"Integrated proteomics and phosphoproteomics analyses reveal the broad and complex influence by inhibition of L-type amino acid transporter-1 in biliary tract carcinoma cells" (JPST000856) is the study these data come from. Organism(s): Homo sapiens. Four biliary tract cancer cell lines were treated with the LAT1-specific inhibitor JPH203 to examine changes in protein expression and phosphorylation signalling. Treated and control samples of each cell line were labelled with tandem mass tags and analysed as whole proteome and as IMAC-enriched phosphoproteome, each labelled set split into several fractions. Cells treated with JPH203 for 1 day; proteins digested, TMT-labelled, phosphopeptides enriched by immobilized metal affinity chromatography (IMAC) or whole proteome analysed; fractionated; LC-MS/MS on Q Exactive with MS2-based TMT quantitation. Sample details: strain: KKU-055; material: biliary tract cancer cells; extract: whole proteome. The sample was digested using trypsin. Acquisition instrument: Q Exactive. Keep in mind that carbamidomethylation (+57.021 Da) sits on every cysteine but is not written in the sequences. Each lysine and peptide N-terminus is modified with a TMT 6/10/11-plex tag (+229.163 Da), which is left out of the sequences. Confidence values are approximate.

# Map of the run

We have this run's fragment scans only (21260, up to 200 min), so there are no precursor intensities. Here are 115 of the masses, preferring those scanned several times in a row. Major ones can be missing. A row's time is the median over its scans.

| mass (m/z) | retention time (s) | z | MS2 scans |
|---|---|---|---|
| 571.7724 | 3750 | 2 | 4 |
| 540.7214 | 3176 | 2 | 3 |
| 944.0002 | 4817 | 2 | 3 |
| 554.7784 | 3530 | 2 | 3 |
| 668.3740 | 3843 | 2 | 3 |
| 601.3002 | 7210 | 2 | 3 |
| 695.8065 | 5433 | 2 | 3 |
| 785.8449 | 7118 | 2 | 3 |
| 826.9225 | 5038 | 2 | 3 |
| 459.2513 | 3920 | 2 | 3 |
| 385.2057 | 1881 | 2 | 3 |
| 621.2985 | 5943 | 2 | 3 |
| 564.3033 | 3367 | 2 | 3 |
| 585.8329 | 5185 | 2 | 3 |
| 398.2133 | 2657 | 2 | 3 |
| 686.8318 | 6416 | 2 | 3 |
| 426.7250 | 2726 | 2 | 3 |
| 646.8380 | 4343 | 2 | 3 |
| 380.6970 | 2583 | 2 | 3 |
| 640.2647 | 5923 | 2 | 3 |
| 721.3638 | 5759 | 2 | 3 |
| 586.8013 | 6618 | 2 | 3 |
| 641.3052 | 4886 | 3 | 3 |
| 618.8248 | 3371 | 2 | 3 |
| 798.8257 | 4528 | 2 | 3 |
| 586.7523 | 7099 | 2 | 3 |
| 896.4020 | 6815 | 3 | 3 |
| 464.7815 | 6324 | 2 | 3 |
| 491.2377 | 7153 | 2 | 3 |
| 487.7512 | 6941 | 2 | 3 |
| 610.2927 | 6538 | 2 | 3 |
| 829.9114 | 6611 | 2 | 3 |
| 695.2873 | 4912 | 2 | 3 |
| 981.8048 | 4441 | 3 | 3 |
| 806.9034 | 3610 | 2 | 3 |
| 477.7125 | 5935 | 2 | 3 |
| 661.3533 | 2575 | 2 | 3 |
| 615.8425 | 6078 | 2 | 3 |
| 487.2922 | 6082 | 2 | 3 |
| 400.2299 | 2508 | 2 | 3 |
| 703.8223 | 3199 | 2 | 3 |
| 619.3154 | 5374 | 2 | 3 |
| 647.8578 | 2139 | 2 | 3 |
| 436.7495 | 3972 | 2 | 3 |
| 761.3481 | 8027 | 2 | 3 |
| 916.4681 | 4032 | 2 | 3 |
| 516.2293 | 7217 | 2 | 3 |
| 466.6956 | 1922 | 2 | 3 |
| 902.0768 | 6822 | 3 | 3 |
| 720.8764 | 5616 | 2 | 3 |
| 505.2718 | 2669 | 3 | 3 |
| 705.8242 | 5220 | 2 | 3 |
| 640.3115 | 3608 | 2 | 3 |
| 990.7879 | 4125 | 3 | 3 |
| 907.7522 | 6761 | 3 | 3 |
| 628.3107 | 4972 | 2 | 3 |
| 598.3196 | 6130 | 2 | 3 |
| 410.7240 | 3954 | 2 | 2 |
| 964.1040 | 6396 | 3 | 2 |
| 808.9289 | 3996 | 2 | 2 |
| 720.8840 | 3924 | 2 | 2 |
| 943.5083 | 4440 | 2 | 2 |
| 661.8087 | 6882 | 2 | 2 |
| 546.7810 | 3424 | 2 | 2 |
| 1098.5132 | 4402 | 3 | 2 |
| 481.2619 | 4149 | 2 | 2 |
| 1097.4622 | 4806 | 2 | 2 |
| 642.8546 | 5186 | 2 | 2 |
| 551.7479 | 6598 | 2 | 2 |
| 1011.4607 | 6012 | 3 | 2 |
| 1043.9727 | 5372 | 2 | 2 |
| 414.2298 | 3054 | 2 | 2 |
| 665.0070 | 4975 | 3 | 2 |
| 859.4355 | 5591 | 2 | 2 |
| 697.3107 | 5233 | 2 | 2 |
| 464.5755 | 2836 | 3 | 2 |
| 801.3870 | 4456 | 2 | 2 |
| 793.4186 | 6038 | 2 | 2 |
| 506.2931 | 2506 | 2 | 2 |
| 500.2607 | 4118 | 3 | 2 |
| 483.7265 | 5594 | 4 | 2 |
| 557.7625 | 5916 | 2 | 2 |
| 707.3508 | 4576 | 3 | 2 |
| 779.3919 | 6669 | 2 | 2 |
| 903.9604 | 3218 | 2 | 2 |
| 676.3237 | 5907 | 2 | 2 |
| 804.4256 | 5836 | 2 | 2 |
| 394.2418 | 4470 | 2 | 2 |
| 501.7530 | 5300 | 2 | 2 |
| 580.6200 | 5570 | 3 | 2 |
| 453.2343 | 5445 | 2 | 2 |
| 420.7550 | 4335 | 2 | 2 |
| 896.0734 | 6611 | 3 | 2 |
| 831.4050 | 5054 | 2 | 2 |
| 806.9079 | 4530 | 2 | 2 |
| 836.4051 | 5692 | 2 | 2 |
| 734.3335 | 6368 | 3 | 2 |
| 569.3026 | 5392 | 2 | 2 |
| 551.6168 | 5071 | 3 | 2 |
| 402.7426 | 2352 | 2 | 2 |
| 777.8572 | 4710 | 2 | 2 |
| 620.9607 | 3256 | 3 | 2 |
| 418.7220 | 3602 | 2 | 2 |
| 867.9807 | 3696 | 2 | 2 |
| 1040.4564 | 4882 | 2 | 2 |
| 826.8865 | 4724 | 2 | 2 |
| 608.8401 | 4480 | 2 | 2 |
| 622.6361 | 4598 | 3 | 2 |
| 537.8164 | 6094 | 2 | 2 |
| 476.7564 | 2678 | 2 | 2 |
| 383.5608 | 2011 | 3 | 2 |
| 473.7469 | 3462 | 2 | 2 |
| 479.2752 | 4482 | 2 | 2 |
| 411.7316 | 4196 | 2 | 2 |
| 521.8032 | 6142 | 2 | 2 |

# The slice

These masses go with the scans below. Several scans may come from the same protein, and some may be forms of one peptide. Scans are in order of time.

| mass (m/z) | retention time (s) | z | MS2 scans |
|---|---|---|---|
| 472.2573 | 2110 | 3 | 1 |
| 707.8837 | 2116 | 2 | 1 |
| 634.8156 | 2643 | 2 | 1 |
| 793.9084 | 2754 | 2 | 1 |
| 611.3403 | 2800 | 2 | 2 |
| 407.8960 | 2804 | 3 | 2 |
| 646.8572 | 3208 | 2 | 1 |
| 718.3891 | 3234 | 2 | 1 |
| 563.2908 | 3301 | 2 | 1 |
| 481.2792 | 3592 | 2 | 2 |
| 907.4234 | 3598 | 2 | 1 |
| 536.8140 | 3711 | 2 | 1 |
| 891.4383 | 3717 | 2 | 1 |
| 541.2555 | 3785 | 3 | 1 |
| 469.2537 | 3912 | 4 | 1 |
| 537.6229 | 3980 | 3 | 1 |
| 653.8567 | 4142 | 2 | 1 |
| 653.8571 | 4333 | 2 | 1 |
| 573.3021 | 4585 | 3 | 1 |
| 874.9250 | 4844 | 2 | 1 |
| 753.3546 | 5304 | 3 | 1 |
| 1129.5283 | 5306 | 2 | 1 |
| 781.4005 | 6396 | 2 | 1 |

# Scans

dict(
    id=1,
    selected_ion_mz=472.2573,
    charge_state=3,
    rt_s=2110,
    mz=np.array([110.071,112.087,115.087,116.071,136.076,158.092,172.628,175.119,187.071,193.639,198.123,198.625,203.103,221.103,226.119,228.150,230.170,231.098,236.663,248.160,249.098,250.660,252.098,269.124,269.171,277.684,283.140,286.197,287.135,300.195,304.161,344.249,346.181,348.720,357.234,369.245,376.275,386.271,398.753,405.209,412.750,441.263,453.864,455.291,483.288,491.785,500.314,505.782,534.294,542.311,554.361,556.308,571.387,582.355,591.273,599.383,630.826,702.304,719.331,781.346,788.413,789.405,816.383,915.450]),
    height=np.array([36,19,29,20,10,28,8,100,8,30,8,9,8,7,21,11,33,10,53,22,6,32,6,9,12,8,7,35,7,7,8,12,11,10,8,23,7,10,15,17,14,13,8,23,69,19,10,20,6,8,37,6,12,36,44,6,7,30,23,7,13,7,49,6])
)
Identified fragments:
112.09 Imm-R-NH3
158.09 y1-NH3
175.12 y1
187.07 int. GE
193.64 b1^2
198.12 int. PQ-CO
203.10 int. ET-CO
226.12 int. PQ
230.17 whole tag
231.10 int. ET
250.66 b2^2
283.14 int. PQG
287.14 y2-NH3
300.20 b3^2
304.16 y2
348.72 b4^2
386.27 b1
405.21 y3
412.75 b5^2
441.26 b6^2
483.29 b2-NH3
500.31 b2
505.78 b7^2
556.31 b8^2
571.39 a3
582.36 b3-NH3
591.27 y5
599.38 b3
702.30 y6-NH3
719.33 y6
816.38 y7
915.45 y8
Best candidate: RNVPQGETER
Certainty: secure, 99%

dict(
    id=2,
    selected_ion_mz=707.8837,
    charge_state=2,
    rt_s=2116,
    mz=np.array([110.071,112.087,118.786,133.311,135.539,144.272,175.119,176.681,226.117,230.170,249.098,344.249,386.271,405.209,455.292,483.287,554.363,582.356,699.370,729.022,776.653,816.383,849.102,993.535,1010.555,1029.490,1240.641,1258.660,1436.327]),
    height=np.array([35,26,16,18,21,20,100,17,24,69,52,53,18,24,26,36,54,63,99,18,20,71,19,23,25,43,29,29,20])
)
Same neutral mass as scan 1, at another charge and at about the same time. The peaks in common include scan 1's b1, y1, y3 and y7.
Identified fragments:
112.09 Imm-R-NH3
175.12 y1
226.12 int. PQ
230.17 whole tag
386.27 b1
405.21 y3
483.29 b2-NH3
582.36 b3-NH3
699.37 parent-NH3^2
816.38 y7
993.54 b7-NH3
1010.56 b7
1029.49 y9
1240.64 b9
Best candidate: RNVPQGETER
Certainty: probable, 90%

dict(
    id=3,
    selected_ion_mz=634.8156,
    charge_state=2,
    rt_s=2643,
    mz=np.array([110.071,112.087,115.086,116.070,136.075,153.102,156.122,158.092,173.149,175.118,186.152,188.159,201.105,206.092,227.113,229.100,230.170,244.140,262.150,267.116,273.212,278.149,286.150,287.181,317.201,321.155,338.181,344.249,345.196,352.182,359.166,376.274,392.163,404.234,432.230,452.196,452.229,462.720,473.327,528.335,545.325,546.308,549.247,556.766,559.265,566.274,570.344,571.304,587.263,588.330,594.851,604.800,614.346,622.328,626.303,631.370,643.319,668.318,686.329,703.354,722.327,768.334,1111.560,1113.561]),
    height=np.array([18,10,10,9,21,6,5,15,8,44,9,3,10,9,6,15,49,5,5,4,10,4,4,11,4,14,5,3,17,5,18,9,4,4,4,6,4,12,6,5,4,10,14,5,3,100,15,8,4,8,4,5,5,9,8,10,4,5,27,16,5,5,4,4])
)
Identified fragments:
112.09 Imm-R-NH3
136.08 Imm-Y
158.09 y1-NH3
175.12 y1
201.11 int. PM-CO
229.10 int. PM
230.17 whole tag
244.14 int. SR
317.20 a1
321.16 y2-NH3
338.18 y2
345.20 b1
352.18 b4^2
359.17 int. SRD
392.16 int. PMY
404.23 a2
432.23 b2
452.20 y3-NH3
462.72 y7^2
549.25 y4-NH3
566.27 y4
571.30 b3-NH3
588.33 b3
626.30 parent-NH3^2
686.33 b4-NH3
703.35 b4
Best candidate: DSRDPMYR
Certainty: secure, 99%

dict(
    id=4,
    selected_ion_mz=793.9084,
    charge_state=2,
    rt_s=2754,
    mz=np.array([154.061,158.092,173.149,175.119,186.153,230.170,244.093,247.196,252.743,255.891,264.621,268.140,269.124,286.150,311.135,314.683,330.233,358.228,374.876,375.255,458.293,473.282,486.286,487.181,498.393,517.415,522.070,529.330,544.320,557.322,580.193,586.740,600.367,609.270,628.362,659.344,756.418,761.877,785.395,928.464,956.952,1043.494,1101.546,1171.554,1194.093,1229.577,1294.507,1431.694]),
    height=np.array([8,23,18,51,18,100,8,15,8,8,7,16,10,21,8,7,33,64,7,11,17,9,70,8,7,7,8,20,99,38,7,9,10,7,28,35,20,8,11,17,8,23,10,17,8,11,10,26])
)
Identified fragments:
158.09 y1-NH3
175.12 y1
230.17 whole tag
244.09 int. DAG
286.15 y2-NH3
330.23 a1
358.23 b1
458.29 a2
473.28 y4
486.29 b2
529.33 a3
544.32 y5
557.32 b3
600.37 a4
628.36 b4
659.34 y6
756.42 b5
785.40 parent-NH3^2
928.46 b7
1043.49 b8
1171.55 b10
1229.58 y12
Best candidate: QQAAQGDDAGLQR
Certainty: secure, 99%

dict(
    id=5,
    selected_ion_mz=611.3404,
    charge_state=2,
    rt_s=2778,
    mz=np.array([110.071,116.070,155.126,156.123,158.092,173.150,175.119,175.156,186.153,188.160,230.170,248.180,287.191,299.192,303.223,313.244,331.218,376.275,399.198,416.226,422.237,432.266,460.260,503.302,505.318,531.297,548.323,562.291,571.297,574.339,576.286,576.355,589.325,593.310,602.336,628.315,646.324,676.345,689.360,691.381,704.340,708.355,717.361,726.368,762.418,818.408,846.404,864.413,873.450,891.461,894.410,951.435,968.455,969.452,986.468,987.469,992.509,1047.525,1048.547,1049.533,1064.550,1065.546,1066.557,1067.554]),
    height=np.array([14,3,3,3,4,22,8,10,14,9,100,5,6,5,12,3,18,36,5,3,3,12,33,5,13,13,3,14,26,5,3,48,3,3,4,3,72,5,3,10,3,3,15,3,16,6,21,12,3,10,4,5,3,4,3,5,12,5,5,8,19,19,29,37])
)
Identified fragments:
230.17 whole tag
303.22 a1
331.22 b1
376.28 y1
432.27 a2
460.26 b2
503.30 a3
505.32 y2
531.30 b3
576.36 y3
602.34 parent-H2O^2
628.32 b4-H2O
646.32 b4
691.38 y4
717.36 b5
762.42 y5
818.41 a6
846.40 b6
873.45 y6-H2O
891.46 y6
Best candidate: TEADAEK
Certainty: secure, 99%

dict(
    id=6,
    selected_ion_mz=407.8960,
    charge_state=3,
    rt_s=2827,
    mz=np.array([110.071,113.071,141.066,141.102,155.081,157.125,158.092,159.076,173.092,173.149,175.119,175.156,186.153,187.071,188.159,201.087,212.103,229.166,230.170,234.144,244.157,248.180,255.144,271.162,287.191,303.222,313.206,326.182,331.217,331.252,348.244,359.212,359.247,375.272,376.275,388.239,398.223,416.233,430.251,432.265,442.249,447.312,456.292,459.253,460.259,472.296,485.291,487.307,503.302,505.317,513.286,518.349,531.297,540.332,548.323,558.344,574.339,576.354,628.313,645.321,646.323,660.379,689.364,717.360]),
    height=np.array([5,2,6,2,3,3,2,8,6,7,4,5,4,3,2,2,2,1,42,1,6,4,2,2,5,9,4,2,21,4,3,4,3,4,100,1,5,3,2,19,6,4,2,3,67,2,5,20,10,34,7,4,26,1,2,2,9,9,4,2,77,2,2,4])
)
The same neutral mass as scan 5, at another charge. The peaks in common include that scan's b1, b2, b3, b4, b5, y1, y2 and y3.
Identified fragments:
159.08 int. AD-CO
173.09 int. EA-CO
187.07 int. AD
201.09 int. EA
230.17 whole tag
244.16 y2-H2O^2
303.22 a1
331.22 b1
359.25 y1-NH3
376.28 y1
432.27 a2
442.25 b2-H2O
460.26 b2
487.31 y2-H2O
503.30 a3
505.32 y2
513.29 b3-H2O
531.30 b3
558.34 y3-H2O
576.35 y3
628.31 b4-H2O
646.32 b4
689.36 a5
717.36 b5
Best candidate: TEADAEK
Certainty: secure, 98%

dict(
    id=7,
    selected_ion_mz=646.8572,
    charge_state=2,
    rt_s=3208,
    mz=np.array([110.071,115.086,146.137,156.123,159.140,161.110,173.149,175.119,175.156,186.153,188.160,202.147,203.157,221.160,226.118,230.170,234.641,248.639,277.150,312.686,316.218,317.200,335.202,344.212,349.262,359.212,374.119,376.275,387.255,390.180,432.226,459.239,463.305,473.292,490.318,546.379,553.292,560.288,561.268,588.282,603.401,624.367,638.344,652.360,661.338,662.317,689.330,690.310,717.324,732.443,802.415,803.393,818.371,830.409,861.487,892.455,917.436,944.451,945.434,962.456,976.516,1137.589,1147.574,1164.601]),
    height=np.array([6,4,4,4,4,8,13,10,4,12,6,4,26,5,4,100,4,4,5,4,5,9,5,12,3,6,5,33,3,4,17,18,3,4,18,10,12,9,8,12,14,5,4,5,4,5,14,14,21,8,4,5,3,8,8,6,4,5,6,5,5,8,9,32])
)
Identified fragments:
230.17 whole tag
317.20 b1
374.12 int. DEE
376.28 y1
432.23 b2
473.29 y2-NH3
490.32 y2
561.27 b3
603.40 y3
638.34 parent-NH3^2
662.32 a4
690.31 b4
732.44 y4
803.39 b5
861.49 y5
917.44 b6
976.52 y6
Best candidate: SDEELNK
Certainty: favoured, 65%
Next best: SDEENLK (outside chance, 10%)
The order of two neighbouring residues is in doubt.

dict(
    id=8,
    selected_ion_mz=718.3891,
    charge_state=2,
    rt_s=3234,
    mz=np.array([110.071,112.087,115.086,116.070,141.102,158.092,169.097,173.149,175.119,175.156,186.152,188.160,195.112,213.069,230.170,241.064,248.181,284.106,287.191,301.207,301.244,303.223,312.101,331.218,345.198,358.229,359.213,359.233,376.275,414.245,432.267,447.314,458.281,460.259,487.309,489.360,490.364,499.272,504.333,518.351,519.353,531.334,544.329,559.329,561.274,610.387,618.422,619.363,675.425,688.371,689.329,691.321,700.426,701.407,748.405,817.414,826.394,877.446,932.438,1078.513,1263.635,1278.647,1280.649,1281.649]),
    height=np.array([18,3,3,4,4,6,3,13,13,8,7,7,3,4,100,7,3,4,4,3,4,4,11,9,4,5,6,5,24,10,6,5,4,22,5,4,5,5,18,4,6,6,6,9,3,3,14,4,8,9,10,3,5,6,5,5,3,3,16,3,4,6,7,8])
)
Identified fragments:
230.17 whole tag
303.22 a1
331.22 b1
376.28 y1
432.27 a2
460.26 b2
487.31 y2-NH3
504.33 y2
531.33 a3
559.33 b3
619.36 y3
688.37 b4
748.41 y4
817.41 b5
877.45 y5
932.44 b6
Best candidate: TEVEEN(+0.98)QK
Certainty: secure, 99%

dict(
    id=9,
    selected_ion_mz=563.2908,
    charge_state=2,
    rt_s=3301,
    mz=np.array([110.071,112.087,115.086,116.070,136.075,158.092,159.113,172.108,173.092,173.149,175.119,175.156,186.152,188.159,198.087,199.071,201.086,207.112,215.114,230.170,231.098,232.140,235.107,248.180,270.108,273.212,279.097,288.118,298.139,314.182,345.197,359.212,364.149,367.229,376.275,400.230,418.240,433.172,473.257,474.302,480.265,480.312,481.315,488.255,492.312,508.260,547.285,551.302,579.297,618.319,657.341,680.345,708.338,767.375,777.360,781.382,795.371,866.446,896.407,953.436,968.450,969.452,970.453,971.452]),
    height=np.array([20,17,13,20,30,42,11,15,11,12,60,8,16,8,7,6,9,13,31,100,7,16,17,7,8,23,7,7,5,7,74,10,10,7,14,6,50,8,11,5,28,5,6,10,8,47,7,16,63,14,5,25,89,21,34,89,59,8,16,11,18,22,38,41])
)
Identified fragments:
112.09 Imm-R-NH3
136.08 Imm-Y
158.09 y1-NH3
173.09 int. AE-CO
175.12 y1
201.09 int. AE
207.11 int. YA-CO
215.11 y2-NH3
230.17 whole tag
232.14 y2
235.11 int. YA
270.11 int. AES-H2O
288.12 int. AES
314.18 y3-NH3
345.20 b1
364.15 int. YAE
400.23 y4-H2O
418.24 y4
480.27 a2
508.26 b2
547.29 y5
551.30 a3
579.30 b3
618.32 y6
680.35 a4
708.34 b4
767.38 a5
777.36 b5-H2O
781.38 y7
795.37 b5
Best candidate: DYAESVGR
Certainty: secure, 99%

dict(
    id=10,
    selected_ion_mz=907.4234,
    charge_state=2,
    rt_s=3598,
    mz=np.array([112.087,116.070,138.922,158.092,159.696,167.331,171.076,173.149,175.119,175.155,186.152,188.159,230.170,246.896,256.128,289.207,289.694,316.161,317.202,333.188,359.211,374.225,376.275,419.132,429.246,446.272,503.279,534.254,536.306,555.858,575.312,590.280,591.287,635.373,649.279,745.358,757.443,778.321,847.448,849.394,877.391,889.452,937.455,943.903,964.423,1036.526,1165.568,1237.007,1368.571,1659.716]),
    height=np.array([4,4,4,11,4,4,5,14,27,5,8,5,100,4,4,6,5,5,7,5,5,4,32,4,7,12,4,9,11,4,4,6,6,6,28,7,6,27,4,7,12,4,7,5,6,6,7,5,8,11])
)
Identified fragments:
112.09 Imm-R-NH3
158.09 y1-NH3
175.12 y1
230.17 whole tag
289.21 a1
316.16 y3-NH3
317.20 b1
333.19 y3
374.23 b2
429.25 y4-NH3
446.27 y4
534.25 b3
575.31 y5
649.28 b4
778.32 b5
849.39 a6
877.39 b6
937.46 y9
964.42 b7
1036.53 y10
1165.57 y11
1368.57 b11
Best candidate: SGCDEVSSTSEIGTR
Certainty: secure, 99%

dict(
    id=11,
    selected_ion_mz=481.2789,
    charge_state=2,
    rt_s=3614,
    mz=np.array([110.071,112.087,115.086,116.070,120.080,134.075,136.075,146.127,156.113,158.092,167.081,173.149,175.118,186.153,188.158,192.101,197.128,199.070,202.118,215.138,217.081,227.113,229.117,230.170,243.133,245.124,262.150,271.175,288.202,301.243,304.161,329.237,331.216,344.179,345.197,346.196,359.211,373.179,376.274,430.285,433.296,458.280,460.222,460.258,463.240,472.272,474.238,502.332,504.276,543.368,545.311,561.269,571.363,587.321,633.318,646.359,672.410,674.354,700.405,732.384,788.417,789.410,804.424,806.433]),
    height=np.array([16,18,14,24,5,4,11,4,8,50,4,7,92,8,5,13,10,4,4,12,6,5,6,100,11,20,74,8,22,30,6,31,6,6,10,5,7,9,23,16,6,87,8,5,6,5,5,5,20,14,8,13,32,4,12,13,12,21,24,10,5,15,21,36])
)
Identified fragments: -
Best candidate: not identified

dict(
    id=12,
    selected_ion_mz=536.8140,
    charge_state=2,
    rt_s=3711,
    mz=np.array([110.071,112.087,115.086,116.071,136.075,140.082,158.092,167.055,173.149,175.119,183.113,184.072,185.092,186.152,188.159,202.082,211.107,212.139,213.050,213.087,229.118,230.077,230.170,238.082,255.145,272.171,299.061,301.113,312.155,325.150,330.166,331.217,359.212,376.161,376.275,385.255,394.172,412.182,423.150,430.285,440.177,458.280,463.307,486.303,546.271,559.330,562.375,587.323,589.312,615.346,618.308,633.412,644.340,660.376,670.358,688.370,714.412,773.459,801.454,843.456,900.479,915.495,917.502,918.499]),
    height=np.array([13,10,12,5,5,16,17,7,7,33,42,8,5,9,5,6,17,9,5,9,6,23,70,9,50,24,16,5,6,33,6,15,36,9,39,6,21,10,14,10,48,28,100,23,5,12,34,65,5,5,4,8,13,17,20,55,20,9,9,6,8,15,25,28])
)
Identified fragments:
112.09 Imm-R-NH3
158.09 y1-NH3
175.12 y1
230.17 whole tag
255.15 y2-NH3
272.17 y2
312.16 int. VET-H2O
330.17 int. VET
331.22 a1
359.21 b1
385.26 y3
430.29 a2
458.28 b2
486.30 y4
559.33 a3
587.32 b3
615.35 y5
660.38 a4
670.36 b4-H2O
688.37 b4
714.41 y6
773.46 a5
801.45 b5
Best candidate: EVETLPR
Certainty: secure, 99%

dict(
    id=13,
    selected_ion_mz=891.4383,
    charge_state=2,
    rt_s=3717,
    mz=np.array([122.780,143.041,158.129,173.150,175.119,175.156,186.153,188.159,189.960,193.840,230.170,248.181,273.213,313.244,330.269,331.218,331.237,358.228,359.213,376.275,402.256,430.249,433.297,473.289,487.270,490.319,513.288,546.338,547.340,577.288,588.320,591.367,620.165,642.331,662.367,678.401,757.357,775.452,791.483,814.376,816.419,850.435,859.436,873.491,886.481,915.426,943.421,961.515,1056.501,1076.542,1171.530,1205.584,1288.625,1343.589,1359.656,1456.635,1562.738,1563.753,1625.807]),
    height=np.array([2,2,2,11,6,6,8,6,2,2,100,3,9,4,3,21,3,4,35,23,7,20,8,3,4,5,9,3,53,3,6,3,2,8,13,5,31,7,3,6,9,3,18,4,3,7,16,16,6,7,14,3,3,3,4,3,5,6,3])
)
Identified fragments:
230.17 whole tag
331.22 a1
359.21 b1
376.28 y1
402.26 a2
430.25 b2
473.29 y2-NH3
490.32 y2
513.29 b3-CH4SO
547.34 y3
577.29 b3
642.33 b4-CH4SO
662.37 y4
757.36 b5-CH4SO
775.45 y5
814.38 b6-CH4SO
859.44 parent-CH4SO^2
886.48 y6-H2O
943.42 b7-CH4SO
961.52 y7
1056.50 b8-CH4SO
1076.54 y8
1171.53 b9-CH4SO
1205.58 y9
1288.63 y10-CH4SO
1359.66 y11-CH4SO
Best candidate: EAM(+15.99)EDGEIDGNK
Certainty: secure, 99%

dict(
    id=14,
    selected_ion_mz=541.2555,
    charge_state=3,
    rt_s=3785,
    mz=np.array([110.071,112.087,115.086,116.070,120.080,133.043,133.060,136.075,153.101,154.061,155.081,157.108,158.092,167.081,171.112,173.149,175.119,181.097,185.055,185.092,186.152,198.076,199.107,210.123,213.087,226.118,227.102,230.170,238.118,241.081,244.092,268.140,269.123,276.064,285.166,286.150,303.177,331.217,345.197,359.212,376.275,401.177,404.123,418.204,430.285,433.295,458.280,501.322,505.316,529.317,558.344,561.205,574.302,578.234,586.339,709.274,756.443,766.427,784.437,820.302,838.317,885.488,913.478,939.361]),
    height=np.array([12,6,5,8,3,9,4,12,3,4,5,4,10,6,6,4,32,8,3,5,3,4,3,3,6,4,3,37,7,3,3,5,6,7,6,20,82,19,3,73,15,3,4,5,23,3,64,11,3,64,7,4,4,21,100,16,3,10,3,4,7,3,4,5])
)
Identified fragments:
112.09 Imm-R-NH3
133.04 Imm-C(cam)
155.08 int. GP
157.11 y1-H2O
158.09 y1-NH3
171.11 int. VA
175.12 y1
181.10 int. PT-H2O
199.11 int. PT
226.12 int. AGP
230.17 whole tag
244.09 int. DQ
276.06 int. CD
285.17 y2-H2O
286.15 y2-NH3
303.18 y2
331.22 a1
359.21 b1
401.18 y3-NH3
404.12 int. CDQ
418.20 y3
430.29 a2
458.28 b2
501.32 a3
529.32 b3
558.34 a4
561.21 y4-NH3
578.23 y4
586.34 b4
709.27 y5
756.44 a6
766.43 b6-H2O
784.44 b6
820.30 y6-H2O
838.32 y6
885.49 a7
913.48 b7
939.36 y7
Best candidate: EVAGPTEMCDQR
Certainty: secure, 99%

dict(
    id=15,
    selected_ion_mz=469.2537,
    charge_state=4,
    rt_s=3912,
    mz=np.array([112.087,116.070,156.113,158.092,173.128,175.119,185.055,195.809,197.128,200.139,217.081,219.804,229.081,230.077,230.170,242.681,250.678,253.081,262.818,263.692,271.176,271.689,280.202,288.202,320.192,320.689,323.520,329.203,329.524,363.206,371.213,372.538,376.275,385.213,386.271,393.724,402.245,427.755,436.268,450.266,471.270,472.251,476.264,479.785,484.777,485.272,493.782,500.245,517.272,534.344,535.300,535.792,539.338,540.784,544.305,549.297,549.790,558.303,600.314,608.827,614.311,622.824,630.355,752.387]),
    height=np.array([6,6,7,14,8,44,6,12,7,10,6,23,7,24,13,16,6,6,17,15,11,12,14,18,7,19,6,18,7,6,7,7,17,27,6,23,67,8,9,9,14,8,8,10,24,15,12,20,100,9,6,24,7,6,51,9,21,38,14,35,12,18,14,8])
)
Identified fragments:
112.09 Imm-R-NH3
158.09 y1-NH3
175.12 y1
217.08 int. SE
219.80 b3^3
230.08 int. N(+0.98)N
230.17 whole tag
262.82 b4^3
271.18 y2-NH3
271.69 b2^2
288.20 y2
320.69 b3-NH3^2
329.20 b3^2
329.52 b6^3
372.54 b7^3
386.27 b1
393.72 b4^2
402.25 y3
450.27 b5^2
484.78 b6-H2O^2
485.27 b6-NH3^2
493.78 b6^2
500.25 y4-NH3
517.27 y4
549.30 b7-H2O^2
549.79 b7-NH3^2
558.30 b7^2
614.31 b8-NH3^2
622.82 b8^2
630.36 y5
Best candidate: RRDELSEEIN(+0.98)NLR
Certainty: favoured, 80%
Next best: RRDELSEEINN(+0.98)LR (outside chance, 20%)
These differ only in where the modification sits.

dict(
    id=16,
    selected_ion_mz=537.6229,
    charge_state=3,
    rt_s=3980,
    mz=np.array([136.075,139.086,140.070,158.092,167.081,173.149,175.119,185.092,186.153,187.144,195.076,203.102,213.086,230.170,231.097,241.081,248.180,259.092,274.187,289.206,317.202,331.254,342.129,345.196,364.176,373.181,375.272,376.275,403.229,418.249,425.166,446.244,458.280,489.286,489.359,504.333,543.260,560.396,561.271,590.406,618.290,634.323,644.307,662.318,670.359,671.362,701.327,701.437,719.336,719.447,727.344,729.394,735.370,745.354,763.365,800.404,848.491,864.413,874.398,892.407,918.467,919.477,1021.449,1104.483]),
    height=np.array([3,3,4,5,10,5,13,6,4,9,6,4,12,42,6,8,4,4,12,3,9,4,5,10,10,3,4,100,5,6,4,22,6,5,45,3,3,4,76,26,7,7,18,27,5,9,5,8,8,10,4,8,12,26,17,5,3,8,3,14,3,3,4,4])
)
Identified fragments:
185.09 int. TT-H2O
203.10 int. TT
213.09 int. TE-H2O
230.17 whole tag
231.10 int. TE
241.08 int. EE-H2O
259.09 int. EE
289.21 a1
317.20 b1
376.28 y1
418.25 a2
446.24 b2
489.36 y2
543.26 b3-H2O
561.27 b3
590.41 y3
634.32 a4
644.31 b4-H2O
662.32 b4
701.44 y4-H2O
719.45 y4
735.37 a5
745.35 b5-H2O
763.37 b5
848.49 y5
864.41 a6
874.40 b6-H2O
892.41 b6
1021.45 b7
1104.48 b8-H2O
Best candidate: SEDTTEETLK
Certainty: secure, 99%

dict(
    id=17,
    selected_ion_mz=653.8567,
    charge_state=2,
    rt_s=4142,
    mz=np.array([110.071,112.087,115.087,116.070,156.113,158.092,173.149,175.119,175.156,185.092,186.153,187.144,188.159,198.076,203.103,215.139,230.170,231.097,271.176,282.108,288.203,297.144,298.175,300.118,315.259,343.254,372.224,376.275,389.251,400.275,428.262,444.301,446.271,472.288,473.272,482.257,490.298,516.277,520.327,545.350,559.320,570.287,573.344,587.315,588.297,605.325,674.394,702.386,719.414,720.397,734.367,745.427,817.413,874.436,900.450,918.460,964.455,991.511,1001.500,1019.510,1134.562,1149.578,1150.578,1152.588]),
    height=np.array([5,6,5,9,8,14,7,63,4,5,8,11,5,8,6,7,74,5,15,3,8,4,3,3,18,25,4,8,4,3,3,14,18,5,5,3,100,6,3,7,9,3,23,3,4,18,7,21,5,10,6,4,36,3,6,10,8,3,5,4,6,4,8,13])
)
Identified fragments:
112.09 Imm-R-NH3
158.09 y1-NH3
175.12 y1
185.09 int. TT-H2O
187.14 int. TL-CO
203.10 int. TT
215.14 int. TL
230.17 whole tag
231.10 int. TE
271.18 y2-NH3
288.20 y2
315.26 a1
343.25 b1
372.22 y3-NH3
389.25 y3
444.30 b2
472.29 y4-H2O
473.27 y4-NH3
490.30 y4
545.35 a3
573.34 b3
587.32 y5-H2O
588.30 y5-NH3
605.33 y5
674.39 a4
702.39 b4
734.37 y6
817.41 b5
900.45 b6-H2O
918.46 b6
964.46 y8
991.51 a7
1001.50 b7-H2O
1019.51 b7
Best candidate: LTEEN(+0.98)TTLR
Certainty: secure, 99%

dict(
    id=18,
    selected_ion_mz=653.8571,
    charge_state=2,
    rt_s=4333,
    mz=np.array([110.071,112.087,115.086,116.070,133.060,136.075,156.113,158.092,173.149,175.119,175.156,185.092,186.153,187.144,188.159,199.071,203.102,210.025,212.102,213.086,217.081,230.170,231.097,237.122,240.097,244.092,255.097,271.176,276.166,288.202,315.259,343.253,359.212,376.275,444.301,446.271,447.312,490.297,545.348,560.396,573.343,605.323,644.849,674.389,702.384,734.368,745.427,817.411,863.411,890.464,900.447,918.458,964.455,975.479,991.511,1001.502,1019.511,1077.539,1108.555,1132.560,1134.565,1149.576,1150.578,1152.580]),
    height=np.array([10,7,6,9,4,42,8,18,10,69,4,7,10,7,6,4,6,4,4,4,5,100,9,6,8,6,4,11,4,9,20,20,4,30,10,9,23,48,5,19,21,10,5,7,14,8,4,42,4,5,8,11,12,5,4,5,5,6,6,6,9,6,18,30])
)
The same precursor as scan 17, but 3 min later. Recurring here: that scan's b6, b7, y1, y2, y4, y5, y6 and y8.
Identified fragments:
112.09 Imm-R-NH3
158.09 y1-NH3
175.12 y1
185.09 int. TT-H2O
199.07 int. N(+0.98)T-H2O
203.10 int. TT
213.09 int. TE-H2O
217.08 int. N(+0.98)T
230.17 whole tag
231.10 int. TE
271.18 y2-NH3
288.20 y2
315.26 a1
343.25 b1
444.30 b2
490.30 y4
545.35 a3
573.34 b3
605.32 y5
644.85 parent-H2O^2
674.39 a4
702.38 b4
734.37 y6
817.41 b5
863.41 y7
890.46 a6
900.45 b6-H2O
918.46 b6
964.46 y8
991.51 a7
1001.50 b7-H2O
1019.51 b7
Best candidate: LTEEN(+0.98)TTLR
Certainty: secure, 99%

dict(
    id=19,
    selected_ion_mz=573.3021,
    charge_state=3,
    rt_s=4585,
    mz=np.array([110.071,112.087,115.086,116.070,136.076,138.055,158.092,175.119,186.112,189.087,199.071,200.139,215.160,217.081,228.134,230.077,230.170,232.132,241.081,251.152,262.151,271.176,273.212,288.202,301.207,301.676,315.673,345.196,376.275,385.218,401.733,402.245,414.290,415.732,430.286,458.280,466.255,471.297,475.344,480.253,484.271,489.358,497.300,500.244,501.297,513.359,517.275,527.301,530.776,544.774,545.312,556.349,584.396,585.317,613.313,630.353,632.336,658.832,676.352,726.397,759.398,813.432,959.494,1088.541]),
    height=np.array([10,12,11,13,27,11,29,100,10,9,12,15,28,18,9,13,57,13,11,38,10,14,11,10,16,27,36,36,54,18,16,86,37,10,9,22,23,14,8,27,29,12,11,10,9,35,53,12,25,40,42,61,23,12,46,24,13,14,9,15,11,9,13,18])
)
Identified fragments:
112.09 Imm-R-NH3
158.09 y1-NH3
175.12 y1
189.09 int. SE-CO
199.07 int. SE-H2O
200.14 int. NL-CO
217.08 int. SE
228.13 int. NL
230.08 int. N(+0.98)N
230.17 whole tag
251.15 b2^2
271.18 y2-NH3
288.20 y2
315.67 b3^2
385.22 y3-NH3
402.25 y3
415.73 b5^2
480.25 b6^2
484.27 b2-NH3
500.24 y4-NH3
501.30 b2
517.28 y4
544.77 b7^2
613.31 b3-NH3
658.83 b9^2
726.40 b4-NH3
759.40 y6
813.43 b5-NH3
959.49 b6
1088.54 b7
Best candidate: RDELSEEIN(+0.98)NLR
Certainty: secure, 98%

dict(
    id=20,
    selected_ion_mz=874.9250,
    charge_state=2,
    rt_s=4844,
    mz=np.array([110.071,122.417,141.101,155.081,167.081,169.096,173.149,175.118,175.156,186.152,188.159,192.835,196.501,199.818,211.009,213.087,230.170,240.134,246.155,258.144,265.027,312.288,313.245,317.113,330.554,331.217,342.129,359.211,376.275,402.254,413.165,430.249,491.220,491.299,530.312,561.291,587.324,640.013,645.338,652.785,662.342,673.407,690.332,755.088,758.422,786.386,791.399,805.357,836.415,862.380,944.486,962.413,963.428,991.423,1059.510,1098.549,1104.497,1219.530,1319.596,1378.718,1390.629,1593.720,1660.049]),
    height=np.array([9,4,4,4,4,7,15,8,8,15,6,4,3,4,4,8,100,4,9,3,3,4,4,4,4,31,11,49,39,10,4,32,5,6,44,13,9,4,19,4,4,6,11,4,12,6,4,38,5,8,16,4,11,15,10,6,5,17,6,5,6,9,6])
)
Relative to scan 13, the neutral mass is about 33.03 Da lighter. Recurring here: scan 13's b1, b2 and y1.
Identified fragments:
230.17 whole tag
331.22 a1
359.21 b1
376.28 y1
402.25 a2
430.25 b2
530.31 y3
561.29 b3
645.34 y4
690.33 b4
758.42 y5
805.36 b5
862.38 b6
944.49 y7
963.43 a7
991.42 b7
1059.51 y8
1104.50 b8
1219.53 b9
1319.60 y10
1390.63 y11
Best candidate: EAMEDGEIDGN(-17.03)K
Certainty: favoured, 75%

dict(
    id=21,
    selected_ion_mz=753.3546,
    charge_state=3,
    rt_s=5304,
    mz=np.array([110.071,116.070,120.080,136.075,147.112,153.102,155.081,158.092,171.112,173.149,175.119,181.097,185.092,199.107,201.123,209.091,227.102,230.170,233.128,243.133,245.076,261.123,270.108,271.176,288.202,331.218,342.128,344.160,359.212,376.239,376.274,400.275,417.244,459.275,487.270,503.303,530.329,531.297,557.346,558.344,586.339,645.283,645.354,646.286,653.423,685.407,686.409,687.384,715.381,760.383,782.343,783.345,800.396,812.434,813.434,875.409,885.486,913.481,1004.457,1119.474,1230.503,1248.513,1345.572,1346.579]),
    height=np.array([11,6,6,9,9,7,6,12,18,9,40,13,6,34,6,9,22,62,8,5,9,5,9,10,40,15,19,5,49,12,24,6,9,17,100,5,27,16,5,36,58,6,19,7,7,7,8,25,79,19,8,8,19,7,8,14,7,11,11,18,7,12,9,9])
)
Identified fragments:
158.09 y1-NH3
171.11 int. PT-CO
175.12 y1
181.10 int. PT-H2O
199.11 int. PT
209.09 int. EP-H2O
227.10 int. EP
230.17 whole tag
243.13 int. IE
245.08 int. ED
271.18 y2-NH3
288.20 y2
331.22 a1
342.13 int. PED
359.21 b1
417.24 y3
459.28 a2
487.27 b2
530.33 y4
558.34 a3
586.34 b3
645.35 y5
687.38 a4
715.38 b4
760.38 y6
812.43 b5
875.41 y7
885.49 a6
913.48 b6
1004.46 y8
1119.47 y9
1230.50 y10-H2O
1248.51 y10
1345.57 y11
1346.58 y11 isotope
Best candidate: EQVEPTPEDEDDDIELR
Certainty: secure, 99%

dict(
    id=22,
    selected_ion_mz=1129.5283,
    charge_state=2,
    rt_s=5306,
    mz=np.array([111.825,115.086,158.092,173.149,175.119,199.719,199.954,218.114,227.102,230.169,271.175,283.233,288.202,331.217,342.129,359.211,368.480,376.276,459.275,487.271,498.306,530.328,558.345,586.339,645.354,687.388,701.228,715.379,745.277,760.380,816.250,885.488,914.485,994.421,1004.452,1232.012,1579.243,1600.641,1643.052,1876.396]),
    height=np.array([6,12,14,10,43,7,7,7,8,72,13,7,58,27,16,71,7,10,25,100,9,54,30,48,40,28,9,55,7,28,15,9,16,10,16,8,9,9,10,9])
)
Same neutral mass as scan 21, in a different charge state and at about the same time. Shared peaks include scan 21's b3, b4, y1, y2, y4, y5, y6 and y8.
Identified fragments:
158.09 y1-NH3
175.12 y1
227.10 int. EP
230.17 whole tag
271.18 y2-NH3
288.20 y2
331.22 a1
342.13 int. PED
359.21 b1
459.28 a2
487.27 b2
530.33 y4
558.35 a3
586.34 b3
645.35 y5
687.39 a4
701.23 int. PEDEDD
715.38 b4
760.38 y6
1004.45 y8
Best candidate: EQVEPTPEDEDDDIELR
Certainty: secure, 99%

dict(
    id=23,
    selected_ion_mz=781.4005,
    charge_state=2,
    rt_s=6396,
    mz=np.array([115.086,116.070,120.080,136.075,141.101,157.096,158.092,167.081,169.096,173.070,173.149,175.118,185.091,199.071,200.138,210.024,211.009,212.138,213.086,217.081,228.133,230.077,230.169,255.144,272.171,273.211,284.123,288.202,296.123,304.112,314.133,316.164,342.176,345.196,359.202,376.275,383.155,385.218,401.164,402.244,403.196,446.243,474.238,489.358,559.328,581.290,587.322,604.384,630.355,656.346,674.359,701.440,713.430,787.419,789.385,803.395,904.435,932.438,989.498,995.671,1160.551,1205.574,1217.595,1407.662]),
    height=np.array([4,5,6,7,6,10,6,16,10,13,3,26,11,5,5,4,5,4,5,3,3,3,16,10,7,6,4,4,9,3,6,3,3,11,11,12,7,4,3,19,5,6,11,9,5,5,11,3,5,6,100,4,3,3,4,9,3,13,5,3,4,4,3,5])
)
Against scan 19, this peptide measures about 156.10 Da lighter. The peaks in common include that scan's y1, y2 and y3. Moved by the same mass: that scan's b2 to 345.20 (b1 here), b6 to 803.40 (b5 here), b7 to 932.44 (b6 here).
Identified fragments:
158.09 y1-NH3
175.12 y1
199.07 int. SE-H2O
200.14 int. NL-CO
217.08 int. SE
228.13 int. NL
230.08 int. N(+0.98)N
230.17 whole tag
288.20 y2
345.20 b1
385.22 y3-NH3
402.24 y3
446.24 a2
474.24 b2
559.33 a3
587.32 b3
630.36 y5
656.35 b4-H2O
674.36 b4
803.40 b5
932.44 b6
1160.55 b8
1217.60 y10
Best candidate: DELSEEIN(+0.98)NLR
Certainty: secure, 99%

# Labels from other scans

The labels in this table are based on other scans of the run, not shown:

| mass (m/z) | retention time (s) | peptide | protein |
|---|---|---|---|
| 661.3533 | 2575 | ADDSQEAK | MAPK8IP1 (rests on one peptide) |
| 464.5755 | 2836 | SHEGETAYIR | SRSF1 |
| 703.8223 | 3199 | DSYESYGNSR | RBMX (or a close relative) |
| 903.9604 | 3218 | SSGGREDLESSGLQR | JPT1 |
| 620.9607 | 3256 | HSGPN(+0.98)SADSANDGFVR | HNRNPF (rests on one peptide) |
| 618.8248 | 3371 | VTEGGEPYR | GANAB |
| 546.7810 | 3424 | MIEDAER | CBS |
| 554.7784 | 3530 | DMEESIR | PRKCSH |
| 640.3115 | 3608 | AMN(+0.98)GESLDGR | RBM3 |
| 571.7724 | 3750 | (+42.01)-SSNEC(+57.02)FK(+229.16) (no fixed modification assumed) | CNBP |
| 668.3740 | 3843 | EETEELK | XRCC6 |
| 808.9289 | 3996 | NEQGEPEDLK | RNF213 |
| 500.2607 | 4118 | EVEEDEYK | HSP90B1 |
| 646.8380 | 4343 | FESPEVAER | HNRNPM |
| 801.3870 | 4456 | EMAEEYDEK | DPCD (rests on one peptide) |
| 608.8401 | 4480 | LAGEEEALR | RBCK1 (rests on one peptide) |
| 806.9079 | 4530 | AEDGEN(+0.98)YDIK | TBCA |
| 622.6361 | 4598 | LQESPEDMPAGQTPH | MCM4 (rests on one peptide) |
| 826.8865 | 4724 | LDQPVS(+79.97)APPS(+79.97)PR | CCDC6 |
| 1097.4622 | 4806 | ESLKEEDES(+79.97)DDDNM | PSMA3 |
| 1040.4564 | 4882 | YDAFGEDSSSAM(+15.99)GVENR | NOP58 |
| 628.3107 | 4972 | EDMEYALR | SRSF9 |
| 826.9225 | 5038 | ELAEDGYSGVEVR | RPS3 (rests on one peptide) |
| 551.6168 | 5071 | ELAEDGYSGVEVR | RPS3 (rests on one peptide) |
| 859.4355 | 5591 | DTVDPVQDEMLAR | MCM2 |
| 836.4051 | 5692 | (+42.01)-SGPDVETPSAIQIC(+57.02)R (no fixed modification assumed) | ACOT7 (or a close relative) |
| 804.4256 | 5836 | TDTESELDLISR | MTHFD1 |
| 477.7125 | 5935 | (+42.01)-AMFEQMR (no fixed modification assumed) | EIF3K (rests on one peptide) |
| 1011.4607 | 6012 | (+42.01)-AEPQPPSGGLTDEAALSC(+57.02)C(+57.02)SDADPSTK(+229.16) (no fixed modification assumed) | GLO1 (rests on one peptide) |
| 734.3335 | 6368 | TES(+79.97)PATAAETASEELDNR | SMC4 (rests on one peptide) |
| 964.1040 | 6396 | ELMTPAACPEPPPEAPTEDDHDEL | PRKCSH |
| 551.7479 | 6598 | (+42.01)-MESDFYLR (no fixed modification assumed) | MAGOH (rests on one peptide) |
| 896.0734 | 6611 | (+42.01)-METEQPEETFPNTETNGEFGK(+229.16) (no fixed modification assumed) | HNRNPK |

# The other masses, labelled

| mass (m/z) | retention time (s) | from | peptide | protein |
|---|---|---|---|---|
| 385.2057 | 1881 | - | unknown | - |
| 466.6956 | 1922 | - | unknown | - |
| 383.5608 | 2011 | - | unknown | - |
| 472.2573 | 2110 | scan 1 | RNVPQGETER | RBBP6 |
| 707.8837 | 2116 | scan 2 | RNVPQGETER | RBBP6 |
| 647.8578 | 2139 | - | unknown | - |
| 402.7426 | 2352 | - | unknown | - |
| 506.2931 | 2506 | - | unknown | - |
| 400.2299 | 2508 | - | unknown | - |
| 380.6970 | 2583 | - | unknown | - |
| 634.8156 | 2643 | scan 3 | DSRDPMYR | NCOA5 |
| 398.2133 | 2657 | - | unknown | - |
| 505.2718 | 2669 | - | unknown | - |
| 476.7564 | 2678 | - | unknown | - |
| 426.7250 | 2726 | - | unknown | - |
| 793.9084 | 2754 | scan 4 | QQAAQGDDAGLQR | UTRN |
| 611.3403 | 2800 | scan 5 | TEADAEK | NCL |
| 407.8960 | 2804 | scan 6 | TEADAEK | NCL |
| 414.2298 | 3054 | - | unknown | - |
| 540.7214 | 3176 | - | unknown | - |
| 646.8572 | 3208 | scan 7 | SDEELNK (uncertain) | - |
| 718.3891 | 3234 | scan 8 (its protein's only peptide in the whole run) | TEVEEN(+0.98)QK | UGGT1 (rests on one peptide) |
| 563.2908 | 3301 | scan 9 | DYAESVGR | NCOA5 |
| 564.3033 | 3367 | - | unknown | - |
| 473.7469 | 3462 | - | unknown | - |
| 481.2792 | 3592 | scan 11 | unknown | - |
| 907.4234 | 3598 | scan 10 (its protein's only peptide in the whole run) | SGCDEVSSTSEIGTR | ZNF106 (rests on one peptide) |
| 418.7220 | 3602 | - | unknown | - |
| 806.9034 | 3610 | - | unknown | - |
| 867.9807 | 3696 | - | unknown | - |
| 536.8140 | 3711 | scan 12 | EVETLPR | UTRN |
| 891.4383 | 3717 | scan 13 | EAM(+15.99)EDGEIDGNK | NCL |
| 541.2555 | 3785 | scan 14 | EVAGPTEMCDQR | UTRN |
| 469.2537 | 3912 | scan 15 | RRDELSEEIN(+0.98)NLR (site uncertain) | PEG10 |
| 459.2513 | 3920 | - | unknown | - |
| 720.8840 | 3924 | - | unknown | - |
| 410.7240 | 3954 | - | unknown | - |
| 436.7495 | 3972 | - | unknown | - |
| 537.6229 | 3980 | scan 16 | SEDTTEETLK | NCL |
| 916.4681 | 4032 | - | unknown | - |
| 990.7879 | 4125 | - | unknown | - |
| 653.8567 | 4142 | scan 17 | LTEEN(+0.98)TTLR | PEG10 |
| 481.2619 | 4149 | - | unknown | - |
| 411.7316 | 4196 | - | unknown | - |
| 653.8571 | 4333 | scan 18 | LTEEN(+0.98)TTLR | PEG10 |
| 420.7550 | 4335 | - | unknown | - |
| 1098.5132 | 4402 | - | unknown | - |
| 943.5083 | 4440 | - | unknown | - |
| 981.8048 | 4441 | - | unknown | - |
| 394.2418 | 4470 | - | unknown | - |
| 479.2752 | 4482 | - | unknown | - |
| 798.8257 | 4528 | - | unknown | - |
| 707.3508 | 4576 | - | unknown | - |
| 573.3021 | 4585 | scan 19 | RDELSEEIN(+0.98)NLR | PEG10 |
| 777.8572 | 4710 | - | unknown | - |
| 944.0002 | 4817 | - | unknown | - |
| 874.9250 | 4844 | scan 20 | EAMEDGEIDGN(-17.03)K (uncertain) | NCL, if the peptide is right |
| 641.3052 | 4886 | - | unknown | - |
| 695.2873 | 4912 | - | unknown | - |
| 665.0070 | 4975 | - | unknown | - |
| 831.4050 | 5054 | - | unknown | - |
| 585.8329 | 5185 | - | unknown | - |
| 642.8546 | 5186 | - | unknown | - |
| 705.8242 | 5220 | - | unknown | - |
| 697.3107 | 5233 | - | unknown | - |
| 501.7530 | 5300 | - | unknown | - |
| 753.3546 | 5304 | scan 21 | EQVEPTPEDEDDDIELR | PEG10 |
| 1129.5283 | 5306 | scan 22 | EQVEPTPEDEDDDIELR | PEG10 |
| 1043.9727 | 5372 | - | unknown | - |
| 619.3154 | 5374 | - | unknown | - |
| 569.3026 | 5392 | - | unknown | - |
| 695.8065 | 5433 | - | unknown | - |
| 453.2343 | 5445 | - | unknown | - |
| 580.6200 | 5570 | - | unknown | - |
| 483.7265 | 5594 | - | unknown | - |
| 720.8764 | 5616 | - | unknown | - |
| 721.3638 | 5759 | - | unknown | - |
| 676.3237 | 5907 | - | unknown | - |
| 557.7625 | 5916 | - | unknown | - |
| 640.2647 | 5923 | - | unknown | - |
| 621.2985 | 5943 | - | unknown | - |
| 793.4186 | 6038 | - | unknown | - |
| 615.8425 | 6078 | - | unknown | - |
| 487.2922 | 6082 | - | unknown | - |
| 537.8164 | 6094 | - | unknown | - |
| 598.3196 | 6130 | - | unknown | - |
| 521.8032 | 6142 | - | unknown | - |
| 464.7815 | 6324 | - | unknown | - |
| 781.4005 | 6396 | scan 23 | DELSEEIN(+0.98)NLR | PEG10 |
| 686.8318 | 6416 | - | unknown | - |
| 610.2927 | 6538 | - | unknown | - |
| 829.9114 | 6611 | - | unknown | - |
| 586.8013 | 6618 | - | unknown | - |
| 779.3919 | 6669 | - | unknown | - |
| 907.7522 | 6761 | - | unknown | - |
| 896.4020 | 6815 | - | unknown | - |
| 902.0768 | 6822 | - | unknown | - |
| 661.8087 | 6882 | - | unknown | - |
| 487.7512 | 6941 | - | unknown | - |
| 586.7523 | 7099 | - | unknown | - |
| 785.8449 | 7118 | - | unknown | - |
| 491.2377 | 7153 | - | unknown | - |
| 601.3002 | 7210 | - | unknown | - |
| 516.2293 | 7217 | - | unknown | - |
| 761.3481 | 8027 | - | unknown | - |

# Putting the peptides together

- Scans 3 and 9: 2 peptides of Nuclear receptor coactivator 5 (NCOA5, Q9HCD5). These scans cover residues 115-122 and 211-218 of its 579 residues.
- Scans 4, 12 and 14: 3 peptides of Utrophin (UTRN, P46939). These scans cover residues 265-271, 1042-1054 and 2978-2989 of its 3433 residues.
- Scans 5, 6, 13 and 16: 3 peptides of Nucleolin (NCL, P19338). These scans cover residues 438-444, 580-589 and 628-639 of its 710 residues. Scan 20 may belong here too.
- Scans 15, 17, 18, 19, 21, 22 and 23: 5 peptides of Retrotransposon-derived protein PEG10 (PEG10, Q86TG7). These scans cover residues 5-17 and 37-62 of its 708 residues.